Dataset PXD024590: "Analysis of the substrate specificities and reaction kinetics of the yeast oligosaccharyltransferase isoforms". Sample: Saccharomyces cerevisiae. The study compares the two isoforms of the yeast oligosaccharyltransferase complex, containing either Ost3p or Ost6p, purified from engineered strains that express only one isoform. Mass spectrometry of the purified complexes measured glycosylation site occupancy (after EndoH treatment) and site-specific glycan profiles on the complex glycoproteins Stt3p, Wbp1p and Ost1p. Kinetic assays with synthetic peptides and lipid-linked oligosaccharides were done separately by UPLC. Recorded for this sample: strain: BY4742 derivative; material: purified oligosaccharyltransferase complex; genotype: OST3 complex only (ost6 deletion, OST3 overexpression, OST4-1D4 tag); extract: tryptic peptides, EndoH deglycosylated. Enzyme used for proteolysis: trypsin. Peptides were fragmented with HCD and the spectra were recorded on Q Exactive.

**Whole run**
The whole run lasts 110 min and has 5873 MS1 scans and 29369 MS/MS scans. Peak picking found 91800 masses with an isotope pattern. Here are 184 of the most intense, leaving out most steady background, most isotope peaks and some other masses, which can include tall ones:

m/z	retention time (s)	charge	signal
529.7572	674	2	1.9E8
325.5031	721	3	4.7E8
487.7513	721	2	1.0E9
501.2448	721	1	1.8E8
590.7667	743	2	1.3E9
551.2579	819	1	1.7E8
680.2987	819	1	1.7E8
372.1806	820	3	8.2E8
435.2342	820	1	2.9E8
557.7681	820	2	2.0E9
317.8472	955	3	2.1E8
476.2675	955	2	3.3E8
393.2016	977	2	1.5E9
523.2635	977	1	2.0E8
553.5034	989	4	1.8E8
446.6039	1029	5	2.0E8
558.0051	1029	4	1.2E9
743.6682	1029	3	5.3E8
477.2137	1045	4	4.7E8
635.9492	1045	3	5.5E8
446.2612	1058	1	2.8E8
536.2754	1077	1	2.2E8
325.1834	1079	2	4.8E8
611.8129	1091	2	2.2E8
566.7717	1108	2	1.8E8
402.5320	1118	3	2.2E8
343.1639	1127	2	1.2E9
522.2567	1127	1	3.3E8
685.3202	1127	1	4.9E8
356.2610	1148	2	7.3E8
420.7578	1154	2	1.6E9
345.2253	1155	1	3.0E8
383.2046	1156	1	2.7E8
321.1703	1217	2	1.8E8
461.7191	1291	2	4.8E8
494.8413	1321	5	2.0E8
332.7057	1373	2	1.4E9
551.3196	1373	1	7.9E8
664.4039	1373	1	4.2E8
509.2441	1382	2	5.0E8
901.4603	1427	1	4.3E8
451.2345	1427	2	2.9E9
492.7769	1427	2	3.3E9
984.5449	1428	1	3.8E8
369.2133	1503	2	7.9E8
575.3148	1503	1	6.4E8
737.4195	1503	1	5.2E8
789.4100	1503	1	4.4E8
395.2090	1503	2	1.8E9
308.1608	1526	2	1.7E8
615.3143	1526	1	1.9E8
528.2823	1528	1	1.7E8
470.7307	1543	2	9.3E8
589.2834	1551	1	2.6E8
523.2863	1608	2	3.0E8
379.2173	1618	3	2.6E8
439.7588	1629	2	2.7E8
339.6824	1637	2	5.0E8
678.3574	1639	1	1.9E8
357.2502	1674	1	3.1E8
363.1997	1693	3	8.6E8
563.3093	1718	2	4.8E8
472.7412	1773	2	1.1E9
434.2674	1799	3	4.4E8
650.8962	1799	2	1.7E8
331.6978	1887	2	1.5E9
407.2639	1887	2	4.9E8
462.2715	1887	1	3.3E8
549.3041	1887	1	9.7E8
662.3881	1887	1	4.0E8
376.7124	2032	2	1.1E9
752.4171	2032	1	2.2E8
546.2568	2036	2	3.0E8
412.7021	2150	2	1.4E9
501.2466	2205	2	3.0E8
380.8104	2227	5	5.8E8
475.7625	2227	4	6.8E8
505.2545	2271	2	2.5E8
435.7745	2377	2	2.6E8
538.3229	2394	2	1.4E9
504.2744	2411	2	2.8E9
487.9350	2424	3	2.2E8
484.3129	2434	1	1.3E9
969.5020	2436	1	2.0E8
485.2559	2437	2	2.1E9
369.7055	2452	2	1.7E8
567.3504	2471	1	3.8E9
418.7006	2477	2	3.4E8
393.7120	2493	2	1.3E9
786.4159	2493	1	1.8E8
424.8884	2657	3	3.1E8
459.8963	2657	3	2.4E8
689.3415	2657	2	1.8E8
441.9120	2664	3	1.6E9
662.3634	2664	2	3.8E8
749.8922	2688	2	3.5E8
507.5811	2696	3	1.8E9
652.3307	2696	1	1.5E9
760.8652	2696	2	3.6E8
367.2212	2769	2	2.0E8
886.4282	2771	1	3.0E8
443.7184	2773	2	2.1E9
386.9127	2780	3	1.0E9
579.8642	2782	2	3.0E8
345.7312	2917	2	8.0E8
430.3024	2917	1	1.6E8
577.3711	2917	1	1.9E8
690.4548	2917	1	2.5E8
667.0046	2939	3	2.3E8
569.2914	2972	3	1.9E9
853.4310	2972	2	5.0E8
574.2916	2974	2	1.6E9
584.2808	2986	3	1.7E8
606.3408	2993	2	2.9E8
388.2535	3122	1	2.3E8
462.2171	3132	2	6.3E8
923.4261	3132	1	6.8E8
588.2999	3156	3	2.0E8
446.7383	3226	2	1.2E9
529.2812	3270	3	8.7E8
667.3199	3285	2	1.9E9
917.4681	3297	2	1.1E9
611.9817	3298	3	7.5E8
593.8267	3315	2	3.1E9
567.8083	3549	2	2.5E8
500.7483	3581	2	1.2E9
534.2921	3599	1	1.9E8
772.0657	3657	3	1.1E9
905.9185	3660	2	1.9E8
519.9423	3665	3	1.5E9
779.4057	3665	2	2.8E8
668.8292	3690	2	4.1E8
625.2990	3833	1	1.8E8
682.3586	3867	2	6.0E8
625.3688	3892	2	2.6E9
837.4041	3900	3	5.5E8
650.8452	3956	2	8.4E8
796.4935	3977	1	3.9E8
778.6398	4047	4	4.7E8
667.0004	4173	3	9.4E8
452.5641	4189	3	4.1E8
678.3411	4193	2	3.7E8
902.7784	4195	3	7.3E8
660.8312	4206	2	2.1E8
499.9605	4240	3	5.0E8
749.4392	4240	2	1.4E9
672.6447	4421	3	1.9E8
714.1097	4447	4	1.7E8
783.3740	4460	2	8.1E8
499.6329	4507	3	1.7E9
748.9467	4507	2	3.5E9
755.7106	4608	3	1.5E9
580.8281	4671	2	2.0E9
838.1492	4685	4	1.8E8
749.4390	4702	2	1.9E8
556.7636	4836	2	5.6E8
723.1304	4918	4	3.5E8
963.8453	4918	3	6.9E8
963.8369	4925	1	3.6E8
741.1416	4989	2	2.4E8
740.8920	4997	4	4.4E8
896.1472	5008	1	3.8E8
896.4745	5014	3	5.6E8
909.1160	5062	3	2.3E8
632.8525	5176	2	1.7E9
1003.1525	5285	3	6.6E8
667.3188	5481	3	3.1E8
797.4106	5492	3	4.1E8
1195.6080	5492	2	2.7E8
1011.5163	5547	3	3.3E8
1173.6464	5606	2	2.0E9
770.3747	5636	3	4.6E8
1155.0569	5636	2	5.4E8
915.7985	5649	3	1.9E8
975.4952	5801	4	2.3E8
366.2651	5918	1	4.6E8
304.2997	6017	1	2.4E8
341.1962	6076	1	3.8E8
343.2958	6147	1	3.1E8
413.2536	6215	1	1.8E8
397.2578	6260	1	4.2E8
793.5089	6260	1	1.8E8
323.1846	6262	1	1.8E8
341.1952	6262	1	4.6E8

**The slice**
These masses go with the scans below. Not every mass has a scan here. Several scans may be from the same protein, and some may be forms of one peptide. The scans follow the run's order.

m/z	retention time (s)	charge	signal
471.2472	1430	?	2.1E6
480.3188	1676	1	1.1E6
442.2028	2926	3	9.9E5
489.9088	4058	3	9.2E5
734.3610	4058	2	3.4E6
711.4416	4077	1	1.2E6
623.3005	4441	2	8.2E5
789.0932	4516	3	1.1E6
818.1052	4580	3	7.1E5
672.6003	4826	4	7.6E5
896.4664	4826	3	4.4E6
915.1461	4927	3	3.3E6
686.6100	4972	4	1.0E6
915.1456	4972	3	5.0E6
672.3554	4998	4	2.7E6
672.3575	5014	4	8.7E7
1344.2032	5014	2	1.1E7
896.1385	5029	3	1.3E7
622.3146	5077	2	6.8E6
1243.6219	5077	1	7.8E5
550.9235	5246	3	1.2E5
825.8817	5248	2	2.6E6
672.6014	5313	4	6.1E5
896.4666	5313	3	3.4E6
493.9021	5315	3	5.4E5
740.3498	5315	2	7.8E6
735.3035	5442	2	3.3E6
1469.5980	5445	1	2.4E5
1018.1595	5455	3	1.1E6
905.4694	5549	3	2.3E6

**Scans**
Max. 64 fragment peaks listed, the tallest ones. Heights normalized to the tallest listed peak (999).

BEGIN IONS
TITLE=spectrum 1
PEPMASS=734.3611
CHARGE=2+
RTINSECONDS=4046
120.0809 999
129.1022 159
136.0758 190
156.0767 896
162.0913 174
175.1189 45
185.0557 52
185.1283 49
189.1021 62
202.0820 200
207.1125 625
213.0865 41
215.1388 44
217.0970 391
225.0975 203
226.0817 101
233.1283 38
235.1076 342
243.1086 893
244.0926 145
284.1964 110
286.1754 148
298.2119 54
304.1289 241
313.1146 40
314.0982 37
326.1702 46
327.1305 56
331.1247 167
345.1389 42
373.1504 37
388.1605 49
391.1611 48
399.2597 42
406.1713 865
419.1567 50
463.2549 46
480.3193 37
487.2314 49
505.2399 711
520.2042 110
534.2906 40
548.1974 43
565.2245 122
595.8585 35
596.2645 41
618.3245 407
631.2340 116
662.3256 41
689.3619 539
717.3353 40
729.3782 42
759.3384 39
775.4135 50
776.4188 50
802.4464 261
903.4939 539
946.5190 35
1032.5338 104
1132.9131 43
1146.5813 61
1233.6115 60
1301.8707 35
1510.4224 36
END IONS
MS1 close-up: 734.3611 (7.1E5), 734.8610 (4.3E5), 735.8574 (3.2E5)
Peak identities:
156.0767 y1
243.1086 y2
406.1713 y3
505.2399 y4
618.3245 y5
689.3619 y6
802.4464 y7
903.4939 y8
1032.5338 y9
1146.5813 y10
1233.6115 y11
235.1076 b2
565.2245 b5
225.0975 y2-H2O
388.1605 y3-H2O
487.2314 y4-H2O
217.0970 b2-H2O
304.1289 b3-H2O
419.1567 b4-NH3
548.1974 b5-NH3
207.1125 a2
185.1283 internal LA
202.0820 internal SN
215.1388 internal TL
226.0817 internal NE-H2O
244.0926 internal NE
284.1964 internal AIV
286.1754 internal TLA
298.2119 internal LAI
313.1146 internal SNE-H2O
327.1305 internal NET-H2O
331.1247 internal SNE
345.1389 internal NET
399.2597 internal TLAI
463.2549 internal IVYS
120.0809 imm(F)
136.0758 imm(Y)
Best candidate: FSSNETLAIVYSH
Confidence: firm

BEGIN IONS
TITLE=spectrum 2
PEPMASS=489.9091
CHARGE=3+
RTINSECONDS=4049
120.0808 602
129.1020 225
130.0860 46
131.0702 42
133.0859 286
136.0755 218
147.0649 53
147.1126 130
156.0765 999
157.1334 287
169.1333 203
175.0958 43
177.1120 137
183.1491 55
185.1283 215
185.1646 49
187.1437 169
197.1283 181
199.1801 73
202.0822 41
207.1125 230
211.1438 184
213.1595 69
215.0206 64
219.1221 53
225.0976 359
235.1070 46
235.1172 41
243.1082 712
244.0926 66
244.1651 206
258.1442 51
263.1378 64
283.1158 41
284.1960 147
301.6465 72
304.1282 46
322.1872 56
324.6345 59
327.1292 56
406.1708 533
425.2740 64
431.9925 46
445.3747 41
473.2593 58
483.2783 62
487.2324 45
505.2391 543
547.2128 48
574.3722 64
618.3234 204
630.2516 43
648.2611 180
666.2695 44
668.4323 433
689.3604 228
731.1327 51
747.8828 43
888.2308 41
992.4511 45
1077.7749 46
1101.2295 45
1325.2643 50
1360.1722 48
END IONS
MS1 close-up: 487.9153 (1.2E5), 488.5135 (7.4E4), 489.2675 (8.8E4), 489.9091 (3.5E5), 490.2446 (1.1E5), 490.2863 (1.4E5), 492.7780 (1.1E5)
The same neutral mass as scan 1, at another charge and at about the same time. Recurring here: that scan's b2, y1, y2, y3, y4, y5 and y6.
Peak identities:
156.0765 y1
243.1082 y2
406.1708 y3
505.2391 y4
618.3234 y5
689.3604 y6
235.1070 b2
666.2695 b6
225.0976 y2-H2O
487.2324 y4-H2O
304.1282 b3-H2O
547.2128 b5-H2O
648.2611 b6-H2O
207.1125 a2
157.1334 internal LA-CO
185.1283 internal LA
185.1646 internal IV-CO
202.0822 internal SN
213.1595 internal IV
244.0926 internal NE
263.1378 internal VY
284.1960 internal AIV
120.0808 imm(F)
136.0755 imm(Y)
Best candidate: FSSNETLAIVYSH
Confidence: firm

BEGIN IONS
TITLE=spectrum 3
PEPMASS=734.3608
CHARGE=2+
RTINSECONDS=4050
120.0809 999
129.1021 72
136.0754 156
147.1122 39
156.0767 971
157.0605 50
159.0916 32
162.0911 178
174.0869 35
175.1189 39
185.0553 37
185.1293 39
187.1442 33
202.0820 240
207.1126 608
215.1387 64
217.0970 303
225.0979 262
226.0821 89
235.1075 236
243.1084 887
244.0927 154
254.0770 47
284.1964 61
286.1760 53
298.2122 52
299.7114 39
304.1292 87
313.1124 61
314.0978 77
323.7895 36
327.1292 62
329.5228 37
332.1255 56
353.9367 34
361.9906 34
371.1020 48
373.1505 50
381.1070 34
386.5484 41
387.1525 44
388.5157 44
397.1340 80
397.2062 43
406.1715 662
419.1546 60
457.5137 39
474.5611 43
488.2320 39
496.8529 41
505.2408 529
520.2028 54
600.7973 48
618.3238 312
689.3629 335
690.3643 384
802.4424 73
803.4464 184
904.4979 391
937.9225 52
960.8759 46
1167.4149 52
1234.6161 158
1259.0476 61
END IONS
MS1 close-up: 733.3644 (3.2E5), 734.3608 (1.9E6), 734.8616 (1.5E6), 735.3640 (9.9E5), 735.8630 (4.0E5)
The same precursor as scan 1 and at about the same time. Shared peaks include that scan's b2, y1, y2, y3, y4, y5, y6 and y7.
Peak identities:
156.0767 y1
243.1084 y2
406.1715 y3
505.2408 y4
618.3238 y5
689.3629 y6
802.4424 y7
235.1075 b2
225.0979 y2-H2O
217.0970 b2-H2O
304.1292 b3-H2O
419.1546 b4-NH3
207.1126 a2
174.0869 internal SN-CO
185.1293 internal LA
187.1442 internal TL-CO
202.0820 internal SN
215.1387 internal TL
226.0821 internal NE-H2O
244.0927 internal NE
284.1964 internal AIV
286.1760 internal TLA
298.2122 internal LAI
120.0809 imm(F)
136.0754 imm(Y)
Best candidate: FSSNETLAIVYSH
Confidence: firm

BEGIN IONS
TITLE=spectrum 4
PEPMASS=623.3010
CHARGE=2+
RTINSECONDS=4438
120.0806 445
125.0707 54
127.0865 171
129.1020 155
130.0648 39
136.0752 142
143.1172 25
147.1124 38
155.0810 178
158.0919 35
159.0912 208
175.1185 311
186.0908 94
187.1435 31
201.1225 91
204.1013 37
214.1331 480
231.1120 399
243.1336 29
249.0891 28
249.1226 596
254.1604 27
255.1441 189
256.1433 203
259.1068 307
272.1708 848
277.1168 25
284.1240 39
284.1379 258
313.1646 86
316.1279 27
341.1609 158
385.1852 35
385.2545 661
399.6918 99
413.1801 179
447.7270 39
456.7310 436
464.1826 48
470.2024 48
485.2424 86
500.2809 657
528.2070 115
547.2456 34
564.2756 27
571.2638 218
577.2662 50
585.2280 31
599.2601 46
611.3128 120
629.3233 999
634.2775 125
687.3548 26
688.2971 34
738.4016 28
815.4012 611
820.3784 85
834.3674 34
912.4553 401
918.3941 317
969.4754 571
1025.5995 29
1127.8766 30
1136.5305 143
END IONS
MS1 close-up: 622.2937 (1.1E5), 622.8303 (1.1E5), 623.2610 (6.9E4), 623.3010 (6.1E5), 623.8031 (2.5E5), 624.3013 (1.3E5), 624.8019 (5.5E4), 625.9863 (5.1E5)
Peak identities:
175.1185 y1
272.1708 y2
385.2545 y3
500.2809 y4
629.3233 y5
815.4012 y6
912.4553 y7
456.7310 y7^2
969.4754 y8
485.2424 y8^2
277.1168 b2
158.0919 y1-NH3
254.1604 y2-H2O
255.1441 y2-NH3
611.3128 y5-H2O
399.6918 y6-NH3^2
447.7270 y7-H2O^2
259.1068 b2-H2O
316.1279 b3-H2O
413.1801 b4-H2O
599.2601 b5-H2O
249.1226 a2
127.0865 internal GP-CO
155.0810 internal GP
256.1433 internal PW-CO
284.1379 internal PW
341.1609 internal GPW
470.2024 internal GPWE
528.2070 internal PWED
120.0806 imm(F)
159.0912 imm(W)
Best candidate: EFGPWEDIPR
Confidence: firm

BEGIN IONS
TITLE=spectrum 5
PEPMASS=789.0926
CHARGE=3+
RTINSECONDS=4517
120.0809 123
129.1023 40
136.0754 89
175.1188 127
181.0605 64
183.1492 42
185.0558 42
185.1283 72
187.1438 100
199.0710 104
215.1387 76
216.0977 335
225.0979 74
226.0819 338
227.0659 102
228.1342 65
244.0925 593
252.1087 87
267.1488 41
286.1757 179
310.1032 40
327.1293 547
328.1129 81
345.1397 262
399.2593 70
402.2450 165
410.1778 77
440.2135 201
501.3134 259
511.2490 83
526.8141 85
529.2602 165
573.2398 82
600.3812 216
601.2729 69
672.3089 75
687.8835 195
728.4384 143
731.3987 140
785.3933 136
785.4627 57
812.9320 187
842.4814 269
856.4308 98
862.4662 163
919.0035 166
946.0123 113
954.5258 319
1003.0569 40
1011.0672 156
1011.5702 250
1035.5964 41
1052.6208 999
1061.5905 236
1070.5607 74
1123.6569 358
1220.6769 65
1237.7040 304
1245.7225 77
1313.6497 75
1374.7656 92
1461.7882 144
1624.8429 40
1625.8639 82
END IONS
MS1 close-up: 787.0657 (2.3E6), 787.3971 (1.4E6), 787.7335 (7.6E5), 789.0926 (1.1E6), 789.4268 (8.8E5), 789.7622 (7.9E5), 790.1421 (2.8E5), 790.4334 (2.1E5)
Peak identities:
175.1188 y1
402.2450 y3
501.3134 y4
600.3812 y5
728.4384 y6
842.4814 y7
1052.6208 y9
526.8141 y9^2
1123.6569 y10
1237.7040 y11
1374.7656 y12
687.8835 y12^2
1461.7882 y13
731.3987 y13^2
1624.8429 y14
812.9320 y14^2
862.4662 y15^2
919.0035 y16^2
954.5258 y17^2
1011.0672 y18^2
1061.5905 y19^2
244.0925 b2
345.1397 b3
529.2602 b5
1313.6497 b12
1035.5964 y9-NH3
1220.6769 y11-NH3
946.0123 y17-NH3^2
226.0819 b2-H2O
227.0659 b2-NH3
327.1293 b3-H2O
328.1129 b3-NH3
440.2135 b4-H2O
511.2490 b5-H2O
216.0977 a2
185.1283 internal LA
187.1438 internal TL-CO
215.1387 internal TL
225.0979 internal SH
228.1342 internal LN
252.1087 internal HN
286.1757 internal TLA
399.2593 internal TLAI
410.1778 internal SHNA
136.0754 imm(Y)
1011.5702 y18^2 M+1
Best candidate: NETLAIVYSHNAPLNQVVNLR
Confidence: firm

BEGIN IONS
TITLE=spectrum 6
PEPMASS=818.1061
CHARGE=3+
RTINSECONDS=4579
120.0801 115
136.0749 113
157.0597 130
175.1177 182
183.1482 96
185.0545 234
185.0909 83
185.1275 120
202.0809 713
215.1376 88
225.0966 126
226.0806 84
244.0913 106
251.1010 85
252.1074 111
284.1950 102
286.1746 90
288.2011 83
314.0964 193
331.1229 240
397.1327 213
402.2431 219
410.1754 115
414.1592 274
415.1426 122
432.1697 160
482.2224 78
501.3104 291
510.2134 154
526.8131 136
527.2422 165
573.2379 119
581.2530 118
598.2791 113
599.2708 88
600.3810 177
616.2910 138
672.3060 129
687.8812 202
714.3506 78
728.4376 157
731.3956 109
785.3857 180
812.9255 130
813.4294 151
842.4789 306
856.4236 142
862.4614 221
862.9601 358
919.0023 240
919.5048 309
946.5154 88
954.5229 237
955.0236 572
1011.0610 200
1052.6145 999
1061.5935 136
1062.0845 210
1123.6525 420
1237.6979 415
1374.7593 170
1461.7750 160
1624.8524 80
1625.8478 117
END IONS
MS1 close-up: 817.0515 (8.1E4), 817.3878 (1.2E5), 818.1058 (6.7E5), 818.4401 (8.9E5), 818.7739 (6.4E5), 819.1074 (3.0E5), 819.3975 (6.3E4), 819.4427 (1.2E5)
Relative to scan 5, the neutral mass is about 87.04 Da heavier. Shared peaks include that scan's y13^2, y14, y14^2, y15^2, y16^2, y17^2, y18^2 and y19^2. Shifted by that mass: scan 5's b3 to 432.1697 (b4 here), b5 to 616.2910 (b6 here).
Peak identities:
175.1177 y1
288.2011 y2
402.2431 y3
501.3104 y4
600.3810 y5
728.4376 y6
842.4789 y7
1052.6145 y9
526.8131 y9^2
1123.6525 y10
1237.6979 y11
1374.7593 y12
687.8812 y12^2
1461.7750 y13
731.3956 y13^2
1624.8524 y14
812.9255 y14^2
862.4614 y15^2
919.0023 y16^2
954.5229 y17^2
1011.0610 y18^2
1061.5935 y19^2
202.0809 b2
331.1229 b3
432.1697 b4
616.2910 b6
185.0545 b2-NH3
314.0964 b3-NH3
414.1592 b4-H2O
415.1426 b4-NH3
527.2422 b5-H2O
598.2791 b6-H2O
185.1275 internal LA
215.1376 internal TL
225.0966 internal SH
226.0806 internal NE-H2O
244.0913 internal NE
251.1010 internal YS
252.1074 internal HN
284.1950 internal AIV
286.1746 internal TLA
410.1754 internal SHNA
136.0749 imm(Y)
813.4294 y14^2 M+1
862.9601 y15^2 M+1
919.5048 y16^2 M+1
1625.8478 y14 M+1
Best candidate: SNETLAIVYSHNAPLNQVVNLR
Confidence: firm

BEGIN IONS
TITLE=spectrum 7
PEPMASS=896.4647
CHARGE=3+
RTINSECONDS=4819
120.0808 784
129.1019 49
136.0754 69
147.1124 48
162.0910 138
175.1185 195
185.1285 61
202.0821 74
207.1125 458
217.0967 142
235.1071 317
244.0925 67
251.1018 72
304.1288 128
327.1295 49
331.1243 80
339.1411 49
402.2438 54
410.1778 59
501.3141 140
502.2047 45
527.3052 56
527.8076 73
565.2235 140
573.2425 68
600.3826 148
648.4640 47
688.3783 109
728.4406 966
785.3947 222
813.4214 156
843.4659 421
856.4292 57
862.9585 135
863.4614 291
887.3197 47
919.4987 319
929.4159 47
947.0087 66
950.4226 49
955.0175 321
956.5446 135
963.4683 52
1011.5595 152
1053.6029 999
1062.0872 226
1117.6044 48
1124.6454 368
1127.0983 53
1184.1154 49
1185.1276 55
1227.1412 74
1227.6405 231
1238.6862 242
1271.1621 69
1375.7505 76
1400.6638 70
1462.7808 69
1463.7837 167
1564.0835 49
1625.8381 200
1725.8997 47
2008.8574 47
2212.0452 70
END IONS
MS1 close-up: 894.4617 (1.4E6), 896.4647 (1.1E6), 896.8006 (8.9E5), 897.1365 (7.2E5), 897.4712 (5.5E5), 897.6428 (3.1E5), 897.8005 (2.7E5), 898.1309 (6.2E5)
Compared with scan 6, this peptide measures about 235.08 Da heavier. Shared peaks include that scan's y1, y3, y4, y5 and y6.
Peak identities:
175.1185 y1
402.2438 y3
501.3141 y4
600.3826 y5
728.4406 y6
843.4659 y7
956.5446 y8
1053.6029 y9
527.3052 y9^2
1124.6454 y10
1238.6862 y11
1375.7505 y12
688.3783 y12^2
1462.7808 y13
1625.8381 y14
813.4214 y14^2
862.9585 y15^2
919.4987 y16^2
955.0175 y17^2
1011.5595 y18^2
1062.0872 y19^2
1227.1412 y22^2
235.1071 b2
565.2235 b5
963.4683 b9
1117.6044 y20-H2O^2
217.0967 b2-H2O
304.1288 b3-H2O
207.1125 a2
185.1285 internal LA
202.0821 internal SN
244.0925 internal NE
251.1018 internal YS
331.1243 internal SNE
339.1411 internal SHN
410.1778 internal SHNA
502.2047 internal YSHN
120.0808 imm(F)
136.0754 imm(Y)
527.8076 y9^2 M+1
Best candidate: FSSNETLAIVYSHNAPLN[Deamidated]QVVNLR
Confidence: firm

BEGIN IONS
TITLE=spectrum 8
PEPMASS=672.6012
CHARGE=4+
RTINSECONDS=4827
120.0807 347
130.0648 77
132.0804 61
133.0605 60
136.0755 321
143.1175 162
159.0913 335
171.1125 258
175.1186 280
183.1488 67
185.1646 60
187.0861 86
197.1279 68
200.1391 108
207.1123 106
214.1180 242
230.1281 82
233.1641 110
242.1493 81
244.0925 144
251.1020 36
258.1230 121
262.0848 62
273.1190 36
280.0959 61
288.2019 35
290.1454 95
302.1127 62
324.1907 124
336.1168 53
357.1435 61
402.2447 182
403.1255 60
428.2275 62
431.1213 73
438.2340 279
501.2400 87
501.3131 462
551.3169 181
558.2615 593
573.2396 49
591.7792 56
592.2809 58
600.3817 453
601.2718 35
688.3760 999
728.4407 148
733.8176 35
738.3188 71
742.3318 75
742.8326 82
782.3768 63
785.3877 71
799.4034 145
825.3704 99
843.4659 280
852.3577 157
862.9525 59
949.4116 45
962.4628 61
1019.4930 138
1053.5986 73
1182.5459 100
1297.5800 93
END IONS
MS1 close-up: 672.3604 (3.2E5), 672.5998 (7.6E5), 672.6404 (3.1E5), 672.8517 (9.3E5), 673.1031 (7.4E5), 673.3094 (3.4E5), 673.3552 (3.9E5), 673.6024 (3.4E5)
The same neutral mass as scan 7, in a different charge state and at about the same time. Recurring here: that scan's y3, y4, y5, y6, y7, y9, y12^2 and y15^2.
Peak identities:
175.1186 y1
288.2019 y2
402.2447 y3
501.3131 y4
600.3817 y5
728.4407 y6
843.4659 y7
1053.5986 y9
688.3760 y12^2
862.9525 y15^2
782.3768 b14^2
207.1123 a2
214.1180 internal VN
244.0925 internal NE
251.1020 internal YS
120.0807 imm(F)
136.0755 imm(Y)
Best candidate: FSSNETLAIVYSHNAPLN[Deamidated]QVVNLR
Confidence: good

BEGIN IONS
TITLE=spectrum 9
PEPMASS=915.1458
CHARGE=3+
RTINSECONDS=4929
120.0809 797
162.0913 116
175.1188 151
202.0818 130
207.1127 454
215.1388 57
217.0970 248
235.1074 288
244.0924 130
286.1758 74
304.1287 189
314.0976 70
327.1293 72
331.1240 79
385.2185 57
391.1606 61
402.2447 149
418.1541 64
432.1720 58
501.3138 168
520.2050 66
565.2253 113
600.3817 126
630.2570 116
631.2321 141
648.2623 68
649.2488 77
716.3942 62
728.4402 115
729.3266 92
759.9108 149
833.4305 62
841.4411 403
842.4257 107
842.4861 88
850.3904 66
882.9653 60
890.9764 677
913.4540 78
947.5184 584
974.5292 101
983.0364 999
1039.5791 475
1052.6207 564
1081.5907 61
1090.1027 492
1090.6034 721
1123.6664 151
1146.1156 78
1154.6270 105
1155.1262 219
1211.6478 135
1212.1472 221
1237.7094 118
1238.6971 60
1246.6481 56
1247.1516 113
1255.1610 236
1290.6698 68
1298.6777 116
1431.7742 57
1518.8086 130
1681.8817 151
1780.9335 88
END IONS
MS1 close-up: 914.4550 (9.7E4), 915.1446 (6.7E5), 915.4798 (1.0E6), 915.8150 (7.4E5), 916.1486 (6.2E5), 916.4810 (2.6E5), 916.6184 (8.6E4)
Relative to scan 8, this peptide measures about 56.04 Da heavier. Shared peaks include that scan's y1, y3, y4, y5 and y6. Moved by the same mass, divided by the ion's charge: scan 8's y12^2 to 716.3942, y15^2 to 890.9764.
Peak identities:
175.1188 y1
402.2447 y3
501.3138 y4
600.3817 y5
728.4402 y6
842.4861 y7
1052.6207 y9
1123.6664 y10
1237.7094 y11
1431.7742 y12
716.3942 y12^2
1518.8086 y13
759.9108 y13^2
1681.8817 y14
841.4411 y14^2
1780.9335 y15
890.9764 y15^2
947.5184 y16^2
983.0364 y17^2
1039.5791 y18^2
1090.1027 y19^2
1154.6270 y20^2
1211.6478 y21^2
1255.1610 y22^2
1298.6777 y23^2
235.1074 b2
565.2253 b5
850.3904 b8
385.2185 y3-NH3
974.5292 y17-NH3^2
1081.5907 y19-NH3^2
1146.1156 y20-NH3^2
1246.6481 y22-NH3^2
217.0970 b2-H2O
304.1287 b3-H2O
648.2623 b6-H2O
649.2488 b6-NH3
207.1127 a2
202.0818 internal SN
215.1388 internal TL
244.0924 internal NE
286.1758 internal TLA
331.1240 internal SNE
418.1541 internal SSNE
432.1720 internal SNET
120.0809 imm(F)
1090.6034 y19^2 M+1
1155.1262 y20^2 M+1
1212.1472 y21^2 M+1
1247.1516 y22-NH3^2 M+1
Best candidate: FSSNETLAIVYSH[Carbamidomethyl]NAPLNQVVNLR
Confidence: good

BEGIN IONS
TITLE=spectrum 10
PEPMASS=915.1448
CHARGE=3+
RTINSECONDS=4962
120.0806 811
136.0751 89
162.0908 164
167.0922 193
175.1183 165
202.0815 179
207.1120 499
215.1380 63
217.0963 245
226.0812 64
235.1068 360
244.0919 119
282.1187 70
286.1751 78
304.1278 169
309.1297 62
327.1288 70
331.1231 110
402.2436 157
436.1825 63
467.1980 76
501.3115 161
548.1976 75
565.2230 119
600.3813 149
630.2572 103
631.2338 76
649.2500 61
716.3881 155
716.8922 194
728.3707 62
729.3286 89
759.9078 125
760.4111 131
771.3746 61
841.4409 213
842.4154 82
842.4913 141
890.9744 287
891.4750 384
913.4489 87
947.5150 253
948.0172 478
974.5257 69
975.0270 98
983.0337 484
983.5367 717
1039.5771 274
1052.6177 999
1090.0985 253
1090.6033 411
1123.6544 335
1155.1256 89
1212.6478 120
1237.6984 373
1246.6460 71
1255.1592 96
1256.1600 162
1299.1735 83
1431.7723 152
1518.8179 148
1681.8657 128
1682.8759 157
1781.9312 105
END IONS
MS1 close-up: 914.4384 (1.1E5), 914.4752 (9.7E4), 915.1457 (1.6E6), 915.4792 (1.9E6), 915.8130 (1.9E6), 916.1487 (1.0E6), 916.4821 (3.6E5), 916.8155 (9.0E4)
Same precursor as scan 9. Shared peaks include scan 9's y14, y14^2, y15^2, y16^2, y17^2, y18^2, y19^2 and y22^2.
Peak identities:
175.1183 y1
402.2436 y3
501.3115 y4
600.3813 y5
1052.6177 y9
1123.6544 y10
1237.6984 y11
1431.7723 y12
716.3881 y12^2
1518.8179 y13
759.9078 y13^2
1681.8657 y14
841.4409 y14^2
890.9744 y15^2
947.5150 y16^2
983.0337 y17^2
1039.5771 y18^2
1090.0985 y19^2
1255.1592 y22^2
235.1068 b2
436.1825 b4
565.2230 b5
974.5257 y17-NH3^2
1246.6460 y22-NH3^2
217.0963 b2-H2O
304.1278 b3-H2O
548.1976 b5-NH3
649.2500 b6-NH3
207.1120 a2
202.0815 internal SN
215.1380 internal TL
226.0812 internal NE-H2O
244.0919 internal NE
282.1187 internal SH[Carbamidomethyl]
286.1751 internal TLA
309.1297 internal H[Carbamidomethyl]N
331.1231 internal SNE
467.1980 internal SH[Carbamidomethyl]NA
120.0806 imm(F)
136.0751 imm(Y)
716.8922 y12^2 M+1
760.4111 y13^2 M+1
891.4750 y15^2 M+1
948.0172 y16^2 M+1
975.0270 y17-NH3^2 M+1
983.5367 y17^2 M+1
1090.6033 y19^2 M+1
1682.8759 y14 M+1
Best candidate: FSSNETLAIVYSH[Carbamidomethyl]NAPLNQVVNLR
Confidence: good

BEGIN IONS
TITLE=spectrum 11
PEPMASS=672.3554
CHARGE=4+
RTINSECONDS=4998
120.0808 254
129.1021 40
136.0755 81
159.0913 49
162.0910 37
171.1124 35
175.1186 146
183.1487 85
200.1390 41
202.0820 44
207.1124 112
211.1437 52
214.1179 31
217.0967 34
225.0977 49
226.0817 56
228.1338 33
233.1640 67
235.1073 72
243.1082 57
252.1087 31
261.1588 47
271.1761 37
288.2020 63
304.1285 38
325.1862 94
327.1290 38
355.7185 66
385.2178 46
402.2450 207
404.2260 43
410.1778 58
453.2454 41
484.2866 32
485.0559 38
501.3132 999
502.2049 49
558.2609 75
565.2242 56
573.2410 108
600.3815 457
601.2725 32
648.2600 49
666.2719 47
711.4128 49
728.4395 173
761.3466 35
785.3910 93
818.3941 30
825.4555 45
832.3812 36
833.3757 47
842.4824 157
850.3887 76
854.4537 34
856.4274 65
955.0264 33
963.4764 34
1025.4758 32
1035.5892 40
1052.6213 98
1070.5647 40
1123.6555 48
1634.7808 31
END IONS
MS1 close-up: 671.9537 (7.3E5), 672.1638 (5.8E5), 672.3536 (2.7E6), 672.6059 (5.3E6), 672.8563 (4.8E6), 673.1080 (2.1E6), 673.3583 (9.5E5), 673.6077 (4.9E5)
Compared with scan 10, this peptide measures about 57.02 Da lighter. Shared peaks include that scan's b2, b5, y1, y3, y4, y5, y9 and y10.
Peak identities:
175.1186 y1
288.2020 y2
402.2450 y3
501.3132 y4
600.3815 y5
728.4395 y6
842.4824 y7
1052.6213 y9
1123.6555 y10
235.1073 b2
565.2242 b5
666.2719 b6
850.3887 b8
963.4764 b9
1634.7808 b15
271.1761 y2-NH3
385.2178 y3-NH3
484.2866 y4-NH3
711.4128 y6-NH3
825.4555 y7-NH3
1035.5892 y9-NH3
217.0967 b2-H2O
304.1285 b3-H2O
648.2600 b6-H2O
761.3466 b7-H2O
832.3812 b8-H2O
207.1124 a2
183.1487 internal PL-CO
200.1390 internal LN-CO
202.0820 internal SN
211.1437 internal PL
214.1179 internal VN
225.0977 internal SH
228.1338 internal LN
243.1082 internal NQ
252.1087 internal HN
325.1862 internal PLN
410.1778 internal SHNA
453.2454 internal PLNQ
502.2049 internal YSHN
120.0808 imm(F)
136.0755 imm(Y)
Best candidate: FSSNETLAIVYSHNAPLNQVVNLR
Confidence: firm

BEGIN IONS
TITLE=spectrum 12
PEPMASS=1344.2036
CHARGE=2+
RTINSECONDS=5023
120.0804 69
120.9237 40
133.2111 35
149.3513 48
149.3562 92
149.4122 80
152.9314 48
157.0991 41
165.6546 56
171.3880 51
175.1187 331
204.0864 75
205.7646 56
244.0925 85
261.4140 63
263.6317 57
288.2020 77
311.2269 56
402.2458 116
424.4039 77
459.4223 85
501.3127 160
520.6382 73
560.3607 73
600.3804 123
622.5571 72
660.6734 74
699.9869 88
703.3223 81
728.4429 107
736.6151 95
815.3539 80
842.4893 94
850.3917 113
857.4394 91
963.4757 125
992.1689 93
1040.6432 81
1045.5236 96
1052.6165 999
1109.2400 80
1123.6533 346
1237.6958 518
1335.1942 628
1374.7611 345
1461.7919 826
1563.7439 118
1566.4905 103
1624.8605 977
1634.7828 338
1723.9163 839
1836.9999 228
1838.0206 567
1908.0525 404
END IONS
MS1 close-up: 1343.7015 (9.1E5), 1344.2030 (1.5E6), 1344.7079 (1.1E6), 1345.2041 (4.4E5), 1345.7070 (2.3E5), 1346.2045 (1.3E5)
Peak identities:
175.1187 y1
288.2020 y2
402.2458 y3
501.3127 y4
600.3804 y5
728.4429 y6
842.4893 y7
1052.6165 y9
1123.6533 y10
1237.6958 y11
1374.7611 y12
1461.7919 y13
1624.8605 y14
1723.9163 y15
1836.9999 y16
1908.0525 y17
850.3917 b8
963.4757 b9
1563.7439 b14
1634.7828 b15
1045.5236 b10-NH3
1335.1942 precursor-NH3^2
244.0925 internal NE
120.0804 imm(F)
Best candidate: FSSNETLAIVYSHNAPLNQVVNLR via the M+1 peak
Confidence: firm

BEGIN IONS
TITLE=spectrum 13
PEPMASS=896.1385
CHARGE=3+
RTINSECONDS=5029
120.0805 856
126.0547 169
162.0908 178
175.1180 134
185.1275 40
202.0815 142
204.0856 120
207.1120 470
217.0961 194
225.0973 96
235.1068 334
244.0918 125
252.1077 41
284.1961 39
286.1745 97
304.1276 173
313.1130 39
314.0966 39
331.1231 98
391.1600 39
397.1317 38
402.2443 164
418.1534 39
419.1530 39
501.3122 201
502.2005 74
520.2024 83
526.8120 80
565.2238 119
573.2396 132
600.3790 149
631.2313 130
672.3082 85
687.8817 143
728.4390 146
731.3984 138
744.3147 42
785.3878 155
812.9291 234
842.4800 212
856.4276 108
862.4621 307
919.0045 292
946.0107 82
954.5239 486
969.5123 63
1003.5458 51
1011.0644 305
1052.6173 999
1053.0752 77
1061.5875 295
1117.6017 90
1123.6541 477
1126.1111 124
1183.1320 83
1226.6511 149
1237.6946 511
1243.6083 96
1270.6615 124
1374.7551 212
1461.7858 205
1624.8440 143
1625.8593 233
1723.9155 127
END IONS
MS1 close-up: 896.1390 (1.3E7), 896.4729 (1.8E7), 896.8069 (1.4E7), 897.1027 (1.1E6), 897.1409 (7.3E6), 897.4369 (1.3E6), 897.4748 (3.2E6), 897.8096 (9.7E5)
Same neutral mass as scan 11, at another charge. Shared peaks include scan 11's y1, y3, y4, y5, y6, y7, y9 and y10.
Peak identities:
175.1180 y1
402.2443 y3
501.3122 y4
600.3790 y5
728.4390 y6
842.4800 y7
1052.6173 y9
526.8120 y9^2
1123.6541 y10
1237.6946 y11
1374.7551 y12
687.8817 y12^2
1461.7858 y13
731.3984 y13^2
1624.8440 y14
812.9291 y14^2
1723.9155 y15
862.4621 y15^2
919.0045 y16^2
954.5239 y17^2
1011.0644 y18^2
1061.5875 y19^2
1126.1111 y20^2
1183.1320 y21^2
1226.6511 y22^2
235.1068 b2
565.2238 b5
946.0107 y17-NH3^2
1053.0752 y19-NH3^2
1117.6017 y20-NH3^2
217.0961 b2-H2O
304.1276 b3-H2O
419.1530 b4-NH3
207.1120 a2
185.1275 internal LA
202.0815 internal SN
225.0973 internal SH
244.0918 internal NE
252.1077 internal HN
284.1961 internal AIV
286.1745 internal TLA
313.1130 internal SNE-H2O
331.1231 internal SNE
418.1534 internal SSNE
502.2005 internal YSHN
120.0805 imm(F)
1625.8593 y14 M+1
Best candidate: FSSNETLAIVYSHNAPLNQVVNLR
Confidence: firm

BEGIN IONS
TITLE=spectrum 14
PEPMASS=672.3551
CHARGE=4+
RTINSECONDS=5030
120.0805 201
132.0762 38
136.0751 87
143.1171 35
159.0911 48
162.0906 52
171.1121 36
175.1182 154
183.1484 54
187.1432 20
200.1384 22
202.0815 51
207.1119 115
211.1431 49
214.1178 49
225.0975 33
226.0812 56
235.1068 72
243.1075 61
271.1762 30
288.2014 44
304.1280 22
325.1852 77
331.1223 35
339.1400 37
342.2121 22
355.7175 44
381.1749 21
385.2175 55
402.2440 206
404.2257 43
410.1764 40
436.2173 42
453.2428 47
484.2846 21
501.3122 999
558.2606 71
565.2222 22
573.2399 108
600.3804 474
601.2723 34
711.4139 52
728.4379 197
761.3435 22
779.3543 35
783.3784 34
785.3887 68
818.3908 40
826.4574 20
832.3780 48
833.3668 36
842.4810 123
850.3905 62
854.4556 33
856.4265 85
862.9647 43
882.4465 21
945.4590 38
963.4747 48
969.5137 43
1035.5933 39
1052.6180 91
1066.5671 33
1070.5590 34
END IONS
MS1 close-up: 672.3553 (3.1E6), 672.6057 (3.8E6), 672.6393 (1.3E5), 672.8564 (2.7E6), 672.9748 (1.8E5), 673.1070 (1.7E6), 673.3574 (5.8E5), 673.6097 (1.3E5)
The same precursor as scan 11. Recurring here: that scan's y1, y2, y3, y4, y5, y6, y7 and y9.
Peak identities:
175.1182 y1
288.2014 y2
402.2440 y3
501.3122 y4
600.3804 y5
728.4379 y6
842.4810 y7
1052.6180 y9
235.1068 b2
565.2222 b5
779.3543 b7
850.3905 b8
963.4747 b9
271.1762 y2-NH3
385.2175 y3-NH3
484.2846 y4-NH3
711.4139 y6-NH3
1035.5933 y9-NH3
304.1280 b3-H2O
761.3435 b7-H2O
832.3780 b8-H2O
833.3668 b8-NH3
945.4590 b9-H2O
207.1119 a2
183.1484 internal PL-CO
202.0815 internal SN
211.1431 internal PL
214.1178 internal VN
225.0975 internal SH
243.1075 internal NQ
325.1852 internal PLN
331.1223 internal SNE
339.1400 internal SHN
410.1764 internal SHNA
453.2428 internal PLNQ
120.0805 imm(F)
136.0751 imm(Y)
Best candidate: FSSNETLAIVYSHNAPLNQVVNLR
Confidence: firm

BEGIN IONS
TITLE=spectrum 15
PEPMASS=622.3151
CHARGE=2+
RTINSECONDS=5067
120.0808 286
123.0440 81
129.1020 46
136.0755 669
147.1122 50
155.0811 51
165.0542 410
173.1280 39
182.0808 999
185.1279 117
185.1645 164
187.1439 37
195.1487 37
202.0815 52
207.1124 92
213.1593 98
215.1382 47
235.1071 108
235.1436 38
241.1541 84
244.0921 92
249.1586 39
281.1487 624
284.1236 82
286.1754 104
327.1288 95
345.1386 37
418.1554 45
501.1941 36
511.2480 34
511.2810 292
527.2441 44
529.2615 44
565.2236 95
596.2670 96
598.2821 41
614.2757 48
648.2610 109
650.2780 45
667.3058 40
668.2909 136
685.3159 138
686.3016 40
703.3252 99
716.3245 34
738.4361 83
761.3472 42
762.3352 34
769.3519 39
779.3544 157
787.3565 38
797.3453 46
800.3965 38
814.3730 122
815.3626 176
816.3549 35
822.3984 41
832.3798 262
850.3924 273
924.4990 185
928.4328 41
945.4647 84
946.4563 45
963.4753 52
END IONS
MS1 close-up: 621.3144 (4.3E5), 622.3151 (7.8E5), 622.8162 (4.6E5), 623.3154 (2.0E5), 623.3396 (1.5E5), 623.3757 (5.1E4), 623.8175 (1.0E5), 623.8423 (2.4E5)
Against scan 2, the neutral mass is about 224.09 Da lighter. Recurring here: that scan's b2. Shifted by that mass: scan 2's y3 to 182.0808 (y1 here), y4 to 281.1487 (y2 here).
Peak identities:
182.0808 y1
281.1487 y2
235.1071 b2
565.2236 b5
779.3544 b7
850.3924 b8
963.4753 b9
648.2610 b6-H2O
761.3472 b7-H2O
762.3352 b7-NH3
832.3798 b8-H2O
945.4647 b9-H2O
946.4563 b9-NH3
207.1124 a2
822.3984 a8
185.1279 internal LA
185.1645 internal IV-CO
187.1439 internal TL-CO
202.0815 internal SN
213.1593 internal IV
215.1382 internal TL
244.0921 internal NE
286.1754 internal TLA
327.1288 internal NET-H2O
345.1386 internal NET
418.1554 internal SSNE
120.0808 imm(F)
136.0755 imm(Y)
Best candidate: FSSNETLAIVY
Confidence: firm

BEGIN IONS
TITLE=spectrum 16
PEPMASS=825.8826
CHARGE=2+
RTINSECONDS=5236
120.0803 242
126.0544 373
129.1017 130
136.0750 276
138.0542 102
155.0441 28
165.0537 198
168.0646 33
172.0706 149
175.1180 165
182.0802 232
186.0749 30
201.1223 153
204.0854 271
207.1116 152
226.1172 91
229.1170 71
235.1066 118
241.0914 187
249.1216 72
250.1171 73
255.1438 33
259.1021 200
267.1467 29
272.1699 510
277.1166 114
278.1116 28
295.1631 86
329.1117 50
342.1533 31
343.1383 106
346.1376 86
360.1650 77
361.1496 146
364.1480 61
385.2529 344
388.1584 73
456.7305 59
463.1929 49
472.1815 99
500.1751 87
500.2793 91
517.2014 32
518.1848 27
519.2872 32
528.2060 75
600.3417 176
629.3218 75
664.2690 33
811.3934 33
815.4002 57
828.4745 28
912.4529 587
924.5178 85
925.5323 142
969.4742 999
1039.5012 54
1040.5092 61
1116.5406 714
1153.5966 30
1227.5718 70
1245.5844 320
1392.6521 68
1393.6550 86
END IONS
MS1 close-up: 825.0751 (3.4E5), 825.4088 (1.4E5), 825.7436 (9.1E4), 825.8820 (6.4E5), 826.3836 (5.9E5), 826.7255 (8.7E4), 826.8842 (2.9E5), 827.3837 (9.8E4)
Relative to scan 4, this peptide measures about 405.16 Da heavier. The peaks in common include scan 4's y2, y3, y4, y5, y6, y7, y7^2 and y8.
Peak identities:
175.1180 y1
272.1699 y2
385.2529 y3
500.2793 y4
629.3218 y5
815.4002 y6
912.4529 y7
456.7305 y7^2
969.4742 y8
1116.5406 y9
1245.5844 y10
1392.6521 y11
172.0706 b2
259.1021 b3
255.1438 y2-NH3
1227.5718 y10-H2O
155.0441 b2-NH3
241.0914 b3-H2O
388.1584 b4-H2O
517.2014 b5-H2O
518.1848 b5-NH3
664.2690 b6-H2O
201.1223 internal DI-CO
207.1116 internal SF-CO
229.1170 internal DI
235.1066 internal SF
249.1216 internal FE-CO
277.1166 internal FE
346.1376 internal SFE-H2O
364.1480 internal SFE
528.2060 internal PWED
120.0803 imm(F)
1393.6550 y11 M+1
Best candidate: GNSFEFGPWEDIPR
Confidence: firm

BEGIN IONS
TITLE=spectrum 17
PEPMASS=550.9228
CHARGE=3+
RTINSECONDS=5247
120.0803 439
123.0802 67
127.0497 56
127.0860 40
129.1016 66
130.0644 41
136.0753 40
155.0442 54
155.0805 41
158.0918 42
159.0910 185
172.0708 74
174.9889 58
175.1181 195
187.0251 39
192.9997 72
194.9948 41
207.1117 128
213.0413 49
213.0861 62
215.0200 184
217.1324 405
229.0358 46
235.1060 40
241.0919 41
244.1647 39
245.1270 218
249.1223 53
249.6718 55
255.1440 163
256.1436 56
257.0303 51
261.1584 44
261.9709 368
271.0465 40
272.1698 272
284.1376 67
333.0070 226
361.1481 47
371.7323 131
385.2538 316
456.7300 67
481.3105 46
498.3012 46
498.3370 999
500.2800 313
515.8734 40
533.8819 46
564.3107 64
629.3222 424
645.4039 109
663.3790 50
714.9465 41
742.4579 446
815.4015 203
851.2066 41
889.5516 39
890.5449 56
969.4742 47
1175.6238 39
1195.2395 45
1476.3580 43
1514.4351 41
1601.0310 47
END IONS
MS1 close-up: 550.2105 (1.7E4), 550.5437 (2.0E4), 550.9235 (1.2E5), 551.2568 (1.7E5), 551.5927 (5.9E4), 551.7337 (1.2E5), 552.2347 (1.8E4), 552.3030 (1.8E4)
Same neutral mass as scan 16, in a different charge state and at about the same time. The peaks in common include that scan's y1, y2, y3, y4, y5, y6, y7^2 and y8.
Peak identities:
175.1181 y1
272.1698 y2
385.2538 y3
500.2800 y4
629.3222 y5
815.4015 y6
456.7300 y7^2
969.4742 y8
172.0708 b2
158.0918 y1-NH3
255.1440 y2-NH3
155.0442 b2-NH3
241.0919 b3-H2O
120.0803 imm(F)
159.0910 imm(W)
Best candidate: GNSFEFGPWEDIPR
Confidence: firm

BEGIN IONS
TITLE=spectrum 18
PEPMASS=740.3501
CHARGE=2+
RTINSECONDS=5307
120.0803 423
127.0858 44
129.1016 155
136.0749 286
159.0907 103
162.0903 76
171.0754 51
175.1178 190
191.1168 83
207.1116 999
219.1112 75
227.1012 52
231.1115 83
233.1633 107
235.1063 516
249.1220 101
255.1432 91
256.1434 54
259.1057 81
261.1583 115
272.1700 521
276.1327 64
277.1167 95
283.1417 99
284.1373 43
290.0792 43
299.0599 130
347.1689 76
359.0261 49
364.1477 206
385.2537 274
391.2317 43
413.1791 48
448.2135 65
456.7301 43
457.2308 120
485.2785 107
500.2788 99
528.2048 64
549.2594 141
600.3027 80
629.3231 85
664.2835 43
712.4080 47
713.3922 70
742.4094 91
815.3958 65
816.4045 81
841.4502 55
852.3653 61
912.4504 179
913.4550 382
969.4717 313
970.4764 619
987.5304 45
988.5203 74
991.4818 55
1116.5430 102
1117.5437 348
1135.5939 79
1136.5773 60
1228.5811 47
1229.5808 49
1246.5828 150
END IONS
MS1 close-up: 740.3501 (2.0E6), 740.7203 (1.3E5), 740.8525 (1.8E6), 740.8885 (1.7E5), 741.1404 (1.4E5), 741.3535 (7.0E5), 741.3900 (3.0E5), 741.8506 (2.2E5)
Against scan 17, this peptide measures about 171.06 Da lighter. Recurring here: scan 17's y1, y2, y3, y4, y5, y6, y7^2 and y8.
Peak identities:
175.1178 y1
272.1700 y2
385.2537 y3
500.2788 y4
629.3231 y5
815.3958 y6
912.4504 y7
456.7301 y7^2
969.4717 y8
1116.5430 y9
235.1063 b2
364.1477 b3
255.1432 y2-NH3
448.2135 y7-NH3^2
207.1116 a2
249.1220 internal FE-CO
256.1434 internal PW-CO
259.1057 internal FE-H2O
277.1167 internal FE
284.1373 internal PW
413.1791 internal PWE
528.2048 internal PWED
120.0803 imm(F)
159.0907 imm(W)
Best candidate: SFEFGPWEDIPR
Confidence: firm

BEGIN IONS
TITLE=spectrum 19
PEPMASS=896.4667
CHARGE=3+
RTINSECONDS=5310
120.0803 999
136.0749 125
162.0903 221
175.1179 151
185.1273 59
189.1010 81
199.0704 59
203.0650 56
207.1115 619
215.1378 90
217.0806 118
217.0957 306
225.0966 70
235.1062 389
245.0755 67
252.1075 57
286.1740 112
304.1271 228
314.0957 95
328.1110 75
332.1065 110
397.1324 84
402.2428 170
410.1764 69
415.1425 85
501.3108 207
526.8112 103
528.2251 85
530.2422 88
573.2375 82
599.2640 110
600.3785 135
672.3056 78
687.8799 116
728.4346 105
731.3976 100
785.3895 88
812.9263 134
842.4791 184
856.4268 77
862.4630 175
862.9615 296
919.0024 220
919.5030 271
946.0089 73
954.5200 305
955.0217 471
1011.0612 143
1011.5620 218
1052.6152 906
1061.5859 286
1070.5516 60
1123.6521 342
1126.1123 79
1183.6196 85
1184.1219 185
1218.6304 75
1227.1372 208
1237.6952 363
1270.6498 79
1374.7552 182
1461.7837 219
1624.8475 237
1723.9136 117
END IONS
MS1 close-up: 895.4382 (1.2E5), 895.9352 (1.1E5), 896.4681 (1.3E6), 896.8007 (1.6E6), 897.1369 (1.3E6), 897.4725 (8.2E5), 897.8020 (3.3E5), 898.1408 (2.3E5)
Same neutral mass as scan 8, at another charge, but 8 min later. A modification may sit on another residue here, which would move the fragments between the two sites. Recurring here: scan 8's y1, y3, y4, y5 and y6.
Peak identities:
175.1179 y1
402.2428 y3
501.3108 y4
600.3785 y5
728.4346 y6
842.4791 y7
1052.6152 y9
526.8112 y9^2
1123.6521 y10
1237.6952 y11
1374.7552 y12
687.8799 y12^2
1461.7837 y13
731.3976 y13^2
1624.8475 y14
812.9263 y14^2
1723.9136 y15
862.4630 y15^2
919.0024 y16^2
954.5200 y17^2
1011.0612 y18^2
1061.5859 y19^2
1126.1123 y20^2
1183.6196 y21^2
1227.1372 y22^2
1270.6498 y23^2
235.1062 b2
946.0089 y17-NH3^2
1218.6304 y22-NH3^2
217.0957 b2-H2O
304.1271 b3-H2O
207.1115 a2
185.1273 internal LA
203.0650 internal SN[Deamidated]
215.1378 internal TL
217.0806 internal N[Deamidated]E-CO
225.0966 internal SH
245.0755 internal N[Deamidated]E
252.1075 internal HN
286.1740 internal TLA
314.0957 internal SN[Deamidated]E-H2O
332.1065 internal SN[Deamidated]E
410.1764 internal SHNA
120.0803 imm(F)
136.0749 imm(Y)
862.9615 y15^2 M+1
919.5030 y16^2 M+1
955.0217 y17^2 M+1
1011.5620 y18^2 M+1
1184.1219 y21^2 M+1
Best candidate: FSSN[Deamidated]ETLAIVYSHNAPLNQVVNLR
Confidence: firm

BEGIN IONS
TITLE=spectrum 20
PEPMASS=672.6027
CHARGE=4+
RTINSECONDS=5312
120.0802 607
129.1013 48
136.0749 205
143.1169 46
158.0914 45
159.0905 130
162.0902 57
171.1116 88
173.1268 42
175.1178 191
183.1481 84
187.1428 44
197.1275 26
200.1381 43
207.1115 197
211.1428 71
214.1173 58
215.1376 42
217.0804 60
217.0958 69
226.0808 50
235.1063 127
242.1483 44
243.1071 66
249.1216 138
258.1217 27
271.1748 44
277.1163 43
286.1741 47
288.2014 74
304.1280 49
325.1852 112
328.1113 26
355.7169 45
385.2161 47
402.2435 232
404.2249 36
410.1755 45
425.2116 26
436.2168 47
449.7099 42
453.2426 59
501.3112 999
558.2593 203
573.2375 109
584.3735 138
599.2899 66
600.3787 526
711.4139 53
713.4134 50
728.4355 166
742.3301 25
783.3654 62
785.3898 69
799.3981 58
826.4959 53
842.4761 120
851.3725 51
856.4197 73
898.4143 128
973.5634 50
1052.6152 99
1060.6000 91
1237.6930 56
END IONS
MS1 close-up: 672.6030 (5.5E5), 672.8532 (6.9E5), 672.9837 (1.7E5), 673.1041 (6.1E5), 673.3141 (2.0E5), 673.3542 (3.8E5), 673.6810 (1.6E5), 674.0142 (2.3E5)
The same neutral mass as scan 19, at another charge and at about the same time. The peaks in common include that scan's y1, y3, y4, y5, y6, y7, y9 and y11.
Peak identities:
175.1178 y1
288.2014 y2
402.2435 y3
501.3112 y4
600.3787 y5
728.4355 y6
842.4761 y7
1052.6152 y9
1237.6930 y11
235.1063 b2
851.3725 b8
158.0914 y1-NH3
271.1748 y2-NH3
385.2161 y3-NH3
711.4139 y6-NH3
217.0958 b2-H2O
304.1280 b3-H2O
207.1115 a2
183.1481 internal PL-CO
187.1428 internal TL-CO
197.1275 internal TL-H2O
211.1428 internal PL
214.1173 internal VN
215.1376 internal TL
243.1071 internal NQ
286.1741 internal TLA
325.1852 internal PLN
410.1755 internal SHNA
453.2426 internal PLNQ
120.0802 imm(F)
136.0749 imm(Y)
Best candidate: FSSN[Deamidated]ETLAIVYSHNAPLNQVVNLR
Confidence: fair
Competing matches: FSSNETLAIVYSHNAPLNQVVNLR via the M+1 peak - speculative
The extra dalton could be deamidation or an isotope peak.

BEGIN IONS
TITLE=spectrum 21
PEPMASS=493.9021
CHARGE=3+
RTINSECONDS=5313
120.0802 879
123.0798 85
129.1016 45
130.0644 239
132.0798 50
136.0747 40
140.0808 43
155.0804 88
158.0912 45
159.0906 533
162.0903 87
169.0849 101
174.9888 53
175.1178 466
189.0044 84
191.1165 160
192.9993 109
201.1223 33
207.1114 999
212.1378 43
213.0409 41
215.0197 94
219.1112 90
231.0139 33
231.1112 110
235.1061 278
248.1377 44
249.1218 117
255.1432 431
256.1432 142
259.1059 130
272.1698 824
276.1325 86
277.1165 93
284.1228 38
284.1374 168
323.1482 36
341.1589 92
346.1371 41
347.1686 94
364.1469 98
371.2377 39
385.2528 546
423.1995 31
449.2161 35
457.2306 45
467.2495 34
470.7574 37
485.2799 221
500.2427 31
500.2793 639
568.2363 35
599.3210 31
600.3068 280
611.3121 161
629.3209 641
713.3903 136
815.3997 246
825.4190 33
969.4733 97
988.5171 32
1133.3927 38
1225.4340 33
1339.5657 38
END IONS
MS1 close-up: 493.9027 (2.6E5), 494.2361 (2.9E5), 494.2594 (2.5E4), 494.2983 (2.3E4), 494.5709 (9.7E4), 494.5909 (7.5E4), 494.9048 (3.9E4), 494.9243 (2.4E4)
Same neutral mass as scan 18, at another charge and at about the same time. Shared peaks include scan 18's b3, y1, y2, y3, y4, y5, y6 and y8.
Peak identities:
175.1178 y1
272.1698 y2
385.2528 y3
500.2793 y4
629.3209 y5
815.3997 y6
969.4733 y8
235.1061 b2
364.1469 b3
568.2363 b5
158.0912 y1-NH3
255.1432 y2-NH3
611.3121 y5-H2O
346.1371 b3-H2O
207.1114 a2
155.0804 internal GP
249.1218 internal FE-CO
256.1432 internal PW-CO
259.1059 internal FE-H2O
277.1165 internal FE
284.1374 internal PW
341.1589 internal GPW
120.0802 imm(F)
159.0906 imm(W)
Best candidate: SFEFGPWEDIPR
Confidence: firm

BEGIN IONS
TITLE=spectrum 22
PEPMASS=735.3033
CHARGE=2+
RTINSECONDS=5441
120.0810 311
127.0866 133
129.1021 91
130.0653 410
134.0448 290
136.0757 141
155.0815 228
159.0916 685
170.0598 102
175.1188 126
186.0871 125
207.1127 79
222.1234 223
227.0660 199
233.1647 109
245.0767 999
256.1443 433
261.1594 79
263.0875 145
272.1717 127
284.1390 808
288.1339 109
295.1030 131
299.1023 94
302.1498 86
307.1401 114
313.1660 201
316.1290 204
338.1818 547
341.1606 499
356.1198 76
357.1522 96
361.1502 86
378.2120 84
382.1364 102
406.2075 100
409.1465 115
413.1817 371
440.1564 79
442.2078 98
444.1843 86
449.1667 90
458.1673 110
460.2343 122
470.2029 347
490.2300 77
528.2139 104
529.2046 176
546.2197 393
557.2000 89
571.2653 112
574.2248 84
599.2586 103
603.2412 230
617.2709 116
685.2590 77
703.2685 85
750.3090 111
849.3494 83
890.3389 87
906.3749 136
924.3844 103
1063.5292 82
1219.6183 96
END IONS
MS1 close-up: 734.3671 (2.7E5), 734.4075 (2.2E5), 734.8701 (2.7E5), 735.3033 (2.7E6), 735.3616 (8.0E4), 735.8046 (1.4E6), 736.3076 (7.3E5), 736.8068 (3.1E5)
Peak identities:
134.0448 y1
263.0875 y2
449.1667 y3
546.2197 y4
603.2412 y5
750.3090 y6
186.0871 b2
357.1522 b4
444.1843 b5
924.3844 b9
245.0767 y2-H2O
528.2139 y4-H2O
574.2248 b6-NH3
703.2685 b7-NH3
849.3494 b8-H2O
906.3749 b9-H2O
302.1498 internal FGP
341.1606 internal GPW
413.1817 internal PWE
470.2029 internal GPWE
120.0810 imm(F)
159.0916 imm(W)
Best candidate: ANGNSFEFGPWED
Confidence: firm

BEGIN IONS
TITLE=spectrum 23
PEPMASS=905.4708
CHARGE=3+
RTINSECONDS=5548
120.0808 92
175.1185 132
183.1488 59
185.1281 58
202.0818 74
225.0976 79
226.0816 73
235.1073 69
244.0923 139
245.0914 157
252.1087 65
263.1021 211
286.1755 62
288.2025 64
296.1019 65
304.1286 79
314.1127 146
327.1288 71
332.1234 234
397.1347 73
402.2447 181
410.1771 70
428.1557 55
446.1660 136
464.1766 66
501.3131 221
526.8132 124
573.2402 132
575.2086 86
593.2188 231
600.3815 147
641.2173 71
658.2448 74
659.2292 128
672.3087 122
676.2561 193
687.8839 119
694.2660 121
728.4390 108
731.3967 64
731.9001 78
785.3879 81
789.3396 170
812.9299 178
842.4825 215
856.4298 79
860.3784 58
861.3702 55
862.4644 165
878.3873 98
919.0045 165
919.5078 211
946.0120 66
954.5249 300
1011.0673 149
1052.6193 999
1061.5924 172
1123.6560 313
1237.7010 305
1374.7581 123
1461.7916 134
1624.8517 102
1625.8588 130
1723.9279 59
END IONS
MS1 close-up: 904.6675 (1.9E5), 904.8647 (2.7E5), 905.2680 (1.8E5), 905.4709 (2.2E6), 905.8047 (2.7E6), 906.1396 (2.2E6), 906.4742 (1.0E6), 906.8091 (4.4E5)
Relative to scan 13, the neutral mass is about 28.00 Da heavier. Recurring here: that scan's y14, y14^2, y15, y15^2, y16^2, y17^2, y18^2 and y19^2. Shifted by that mass: scan 13's b2 to 263.1021, b5 to 593.2188.
Peak identities:
175.1185 y1
288.2025 y2
402.2447 y3
501.3131 y4
600.3815 y5
728.4390 y6
842.4825 y7
1052.6193 y9
526.8132 y9^2
1123.6560 y10
1237.7010 y11
1374.7581 y12
687.8839 y12^2
1461.7916 y13
731.3967 y13^2
1624.8517 y14
812.9299 y14^2
1723.9279 y15
862.4644 y15^2
919.0045 y16^2
954.5249 y17^2
1011.0673 y18^2
1061.5924 y19^2
263.1021 b2
464.1766 b4
593.2188 b5
694.2660 b6
878.3873 b8
946.0120 y17-NH3^2
245.0914 b2-H2O
332.1234 b3-H2O
446.1660 b4-H2O
575.2086 b5-H2O
676.2561 b6-H2O
789.3396 b7-H2O
860.3784 b8-H2O
235.1073 a2
185.1281 internal LA
202.0818 internal SN
225.0976 internal SH
226.0816 internal NE-H2O
244.0923 internal NE
252.1087 internal HN
286.1755 internal TLA
410.1771 internal SHNA
120.0808 imm(F)
731.9001 y13^2 M+1
919.5078 y16^2 M+1
1625.8588 y14 M+1
Best candidate: [Formyl]-FSSNETLAIVYSHNAPLNQVVNLR
Confidence: fair
Competing matches: FS[Formyl]SNETLAIVYSHNAPLNQVVNLR - speculative
Same sequence; the site is what is uncertain.

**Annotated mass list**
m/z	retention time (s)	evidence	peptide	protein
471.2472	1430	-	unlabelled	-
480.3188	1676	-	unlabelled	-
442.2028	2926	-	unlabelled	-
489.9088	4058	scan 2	FSSNETLAIVYSH	OST1
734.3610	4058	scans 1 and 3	FSSNETLAIVYSH	OST1
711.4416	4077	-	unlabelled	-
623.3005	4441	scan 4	EFGPWEDIPR	OST1
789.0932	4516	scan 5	NETLAIVYSHNAPLNQVVNLR	OST1
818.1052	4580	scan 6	SNETLAIVYSHNAPLNQVVNLR	OST1
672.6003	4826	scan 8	FSSNETLAIVYSHNAPLN[Deamidated]QVVNLR	OST1
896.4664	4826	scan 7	FSSNETLAIVYSHNAPLN[Deamidated]QVVNLR	OST1
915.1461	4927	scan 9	FSSNETLAIVYSH[Carbamidomethyl]NAPLNQVVNLR	OST1
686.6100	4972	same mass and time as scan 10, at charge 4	FSSNETLAIVYSH[Carbamidomethyl]NAPLNQVVNLR	OST1
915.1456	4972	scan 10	FSSNETLAIVYSH[Carbamidomethyl]NAPLNQVVNLR	OST1
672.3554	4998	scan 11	FSSNETLAIVYSHNAPLNQVVNLR	OST1
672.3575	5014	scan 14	FSSNETLAIVYSHNAPLNQVVNLR	OST1
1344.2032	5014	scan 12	FSSNETLAIVYSHNAPLNQVVNLR via the M+1 peak	OST1
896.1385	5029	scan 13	FSSNETLAIVYSHNAPLNQVVNLR	OST1
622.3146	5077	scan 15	FSSNETLAIVY	OST1
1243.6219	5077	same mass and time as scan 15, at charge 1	FSSNETLAIVY	OST1
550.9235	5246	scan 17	GNSFEFGPWEDIPR	OST1
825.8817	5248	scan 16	GNSFEFGPWEDIPR	OST1
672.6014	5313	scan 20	FSSN[Deamidated]ETLAIVYSHNAPLNQVVNLR (uncertain)	OST1, if the peptide is right
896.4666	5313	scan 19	FSSN[Deamidated]ETLAIVYSHNAPLNQVVNLR	OST1
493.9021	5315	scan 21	SFEFGPWEDIPR	OST1
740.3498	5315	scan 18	SFEFGPWEDIPR	OST1
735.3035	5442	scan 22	ANGNSFEFGPWED	OST1
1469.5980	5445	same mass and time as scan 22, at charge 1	ANGNSFEFGPWED	OST1
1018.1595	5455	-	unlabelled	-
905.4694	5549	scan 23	[Formyl]-FSSNETLAIVYSHNAPLNQVVNLR (site uncertain)	OST1

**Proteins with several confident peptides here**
- Scans 1, 2, 3, 4, 5, 6, 7, 8, 9, 10, 11, 12, 13, 14, 15, 16, 17, 18, 19, 21, 22 and 23: 9 peptides of Dolichyl-diphosphooligosaccharide--protein glycosyltransferase subunit 1 (OST1, P41543). These scans cover residues 198-237 of its 476 residues. Scan 20 may belong here too.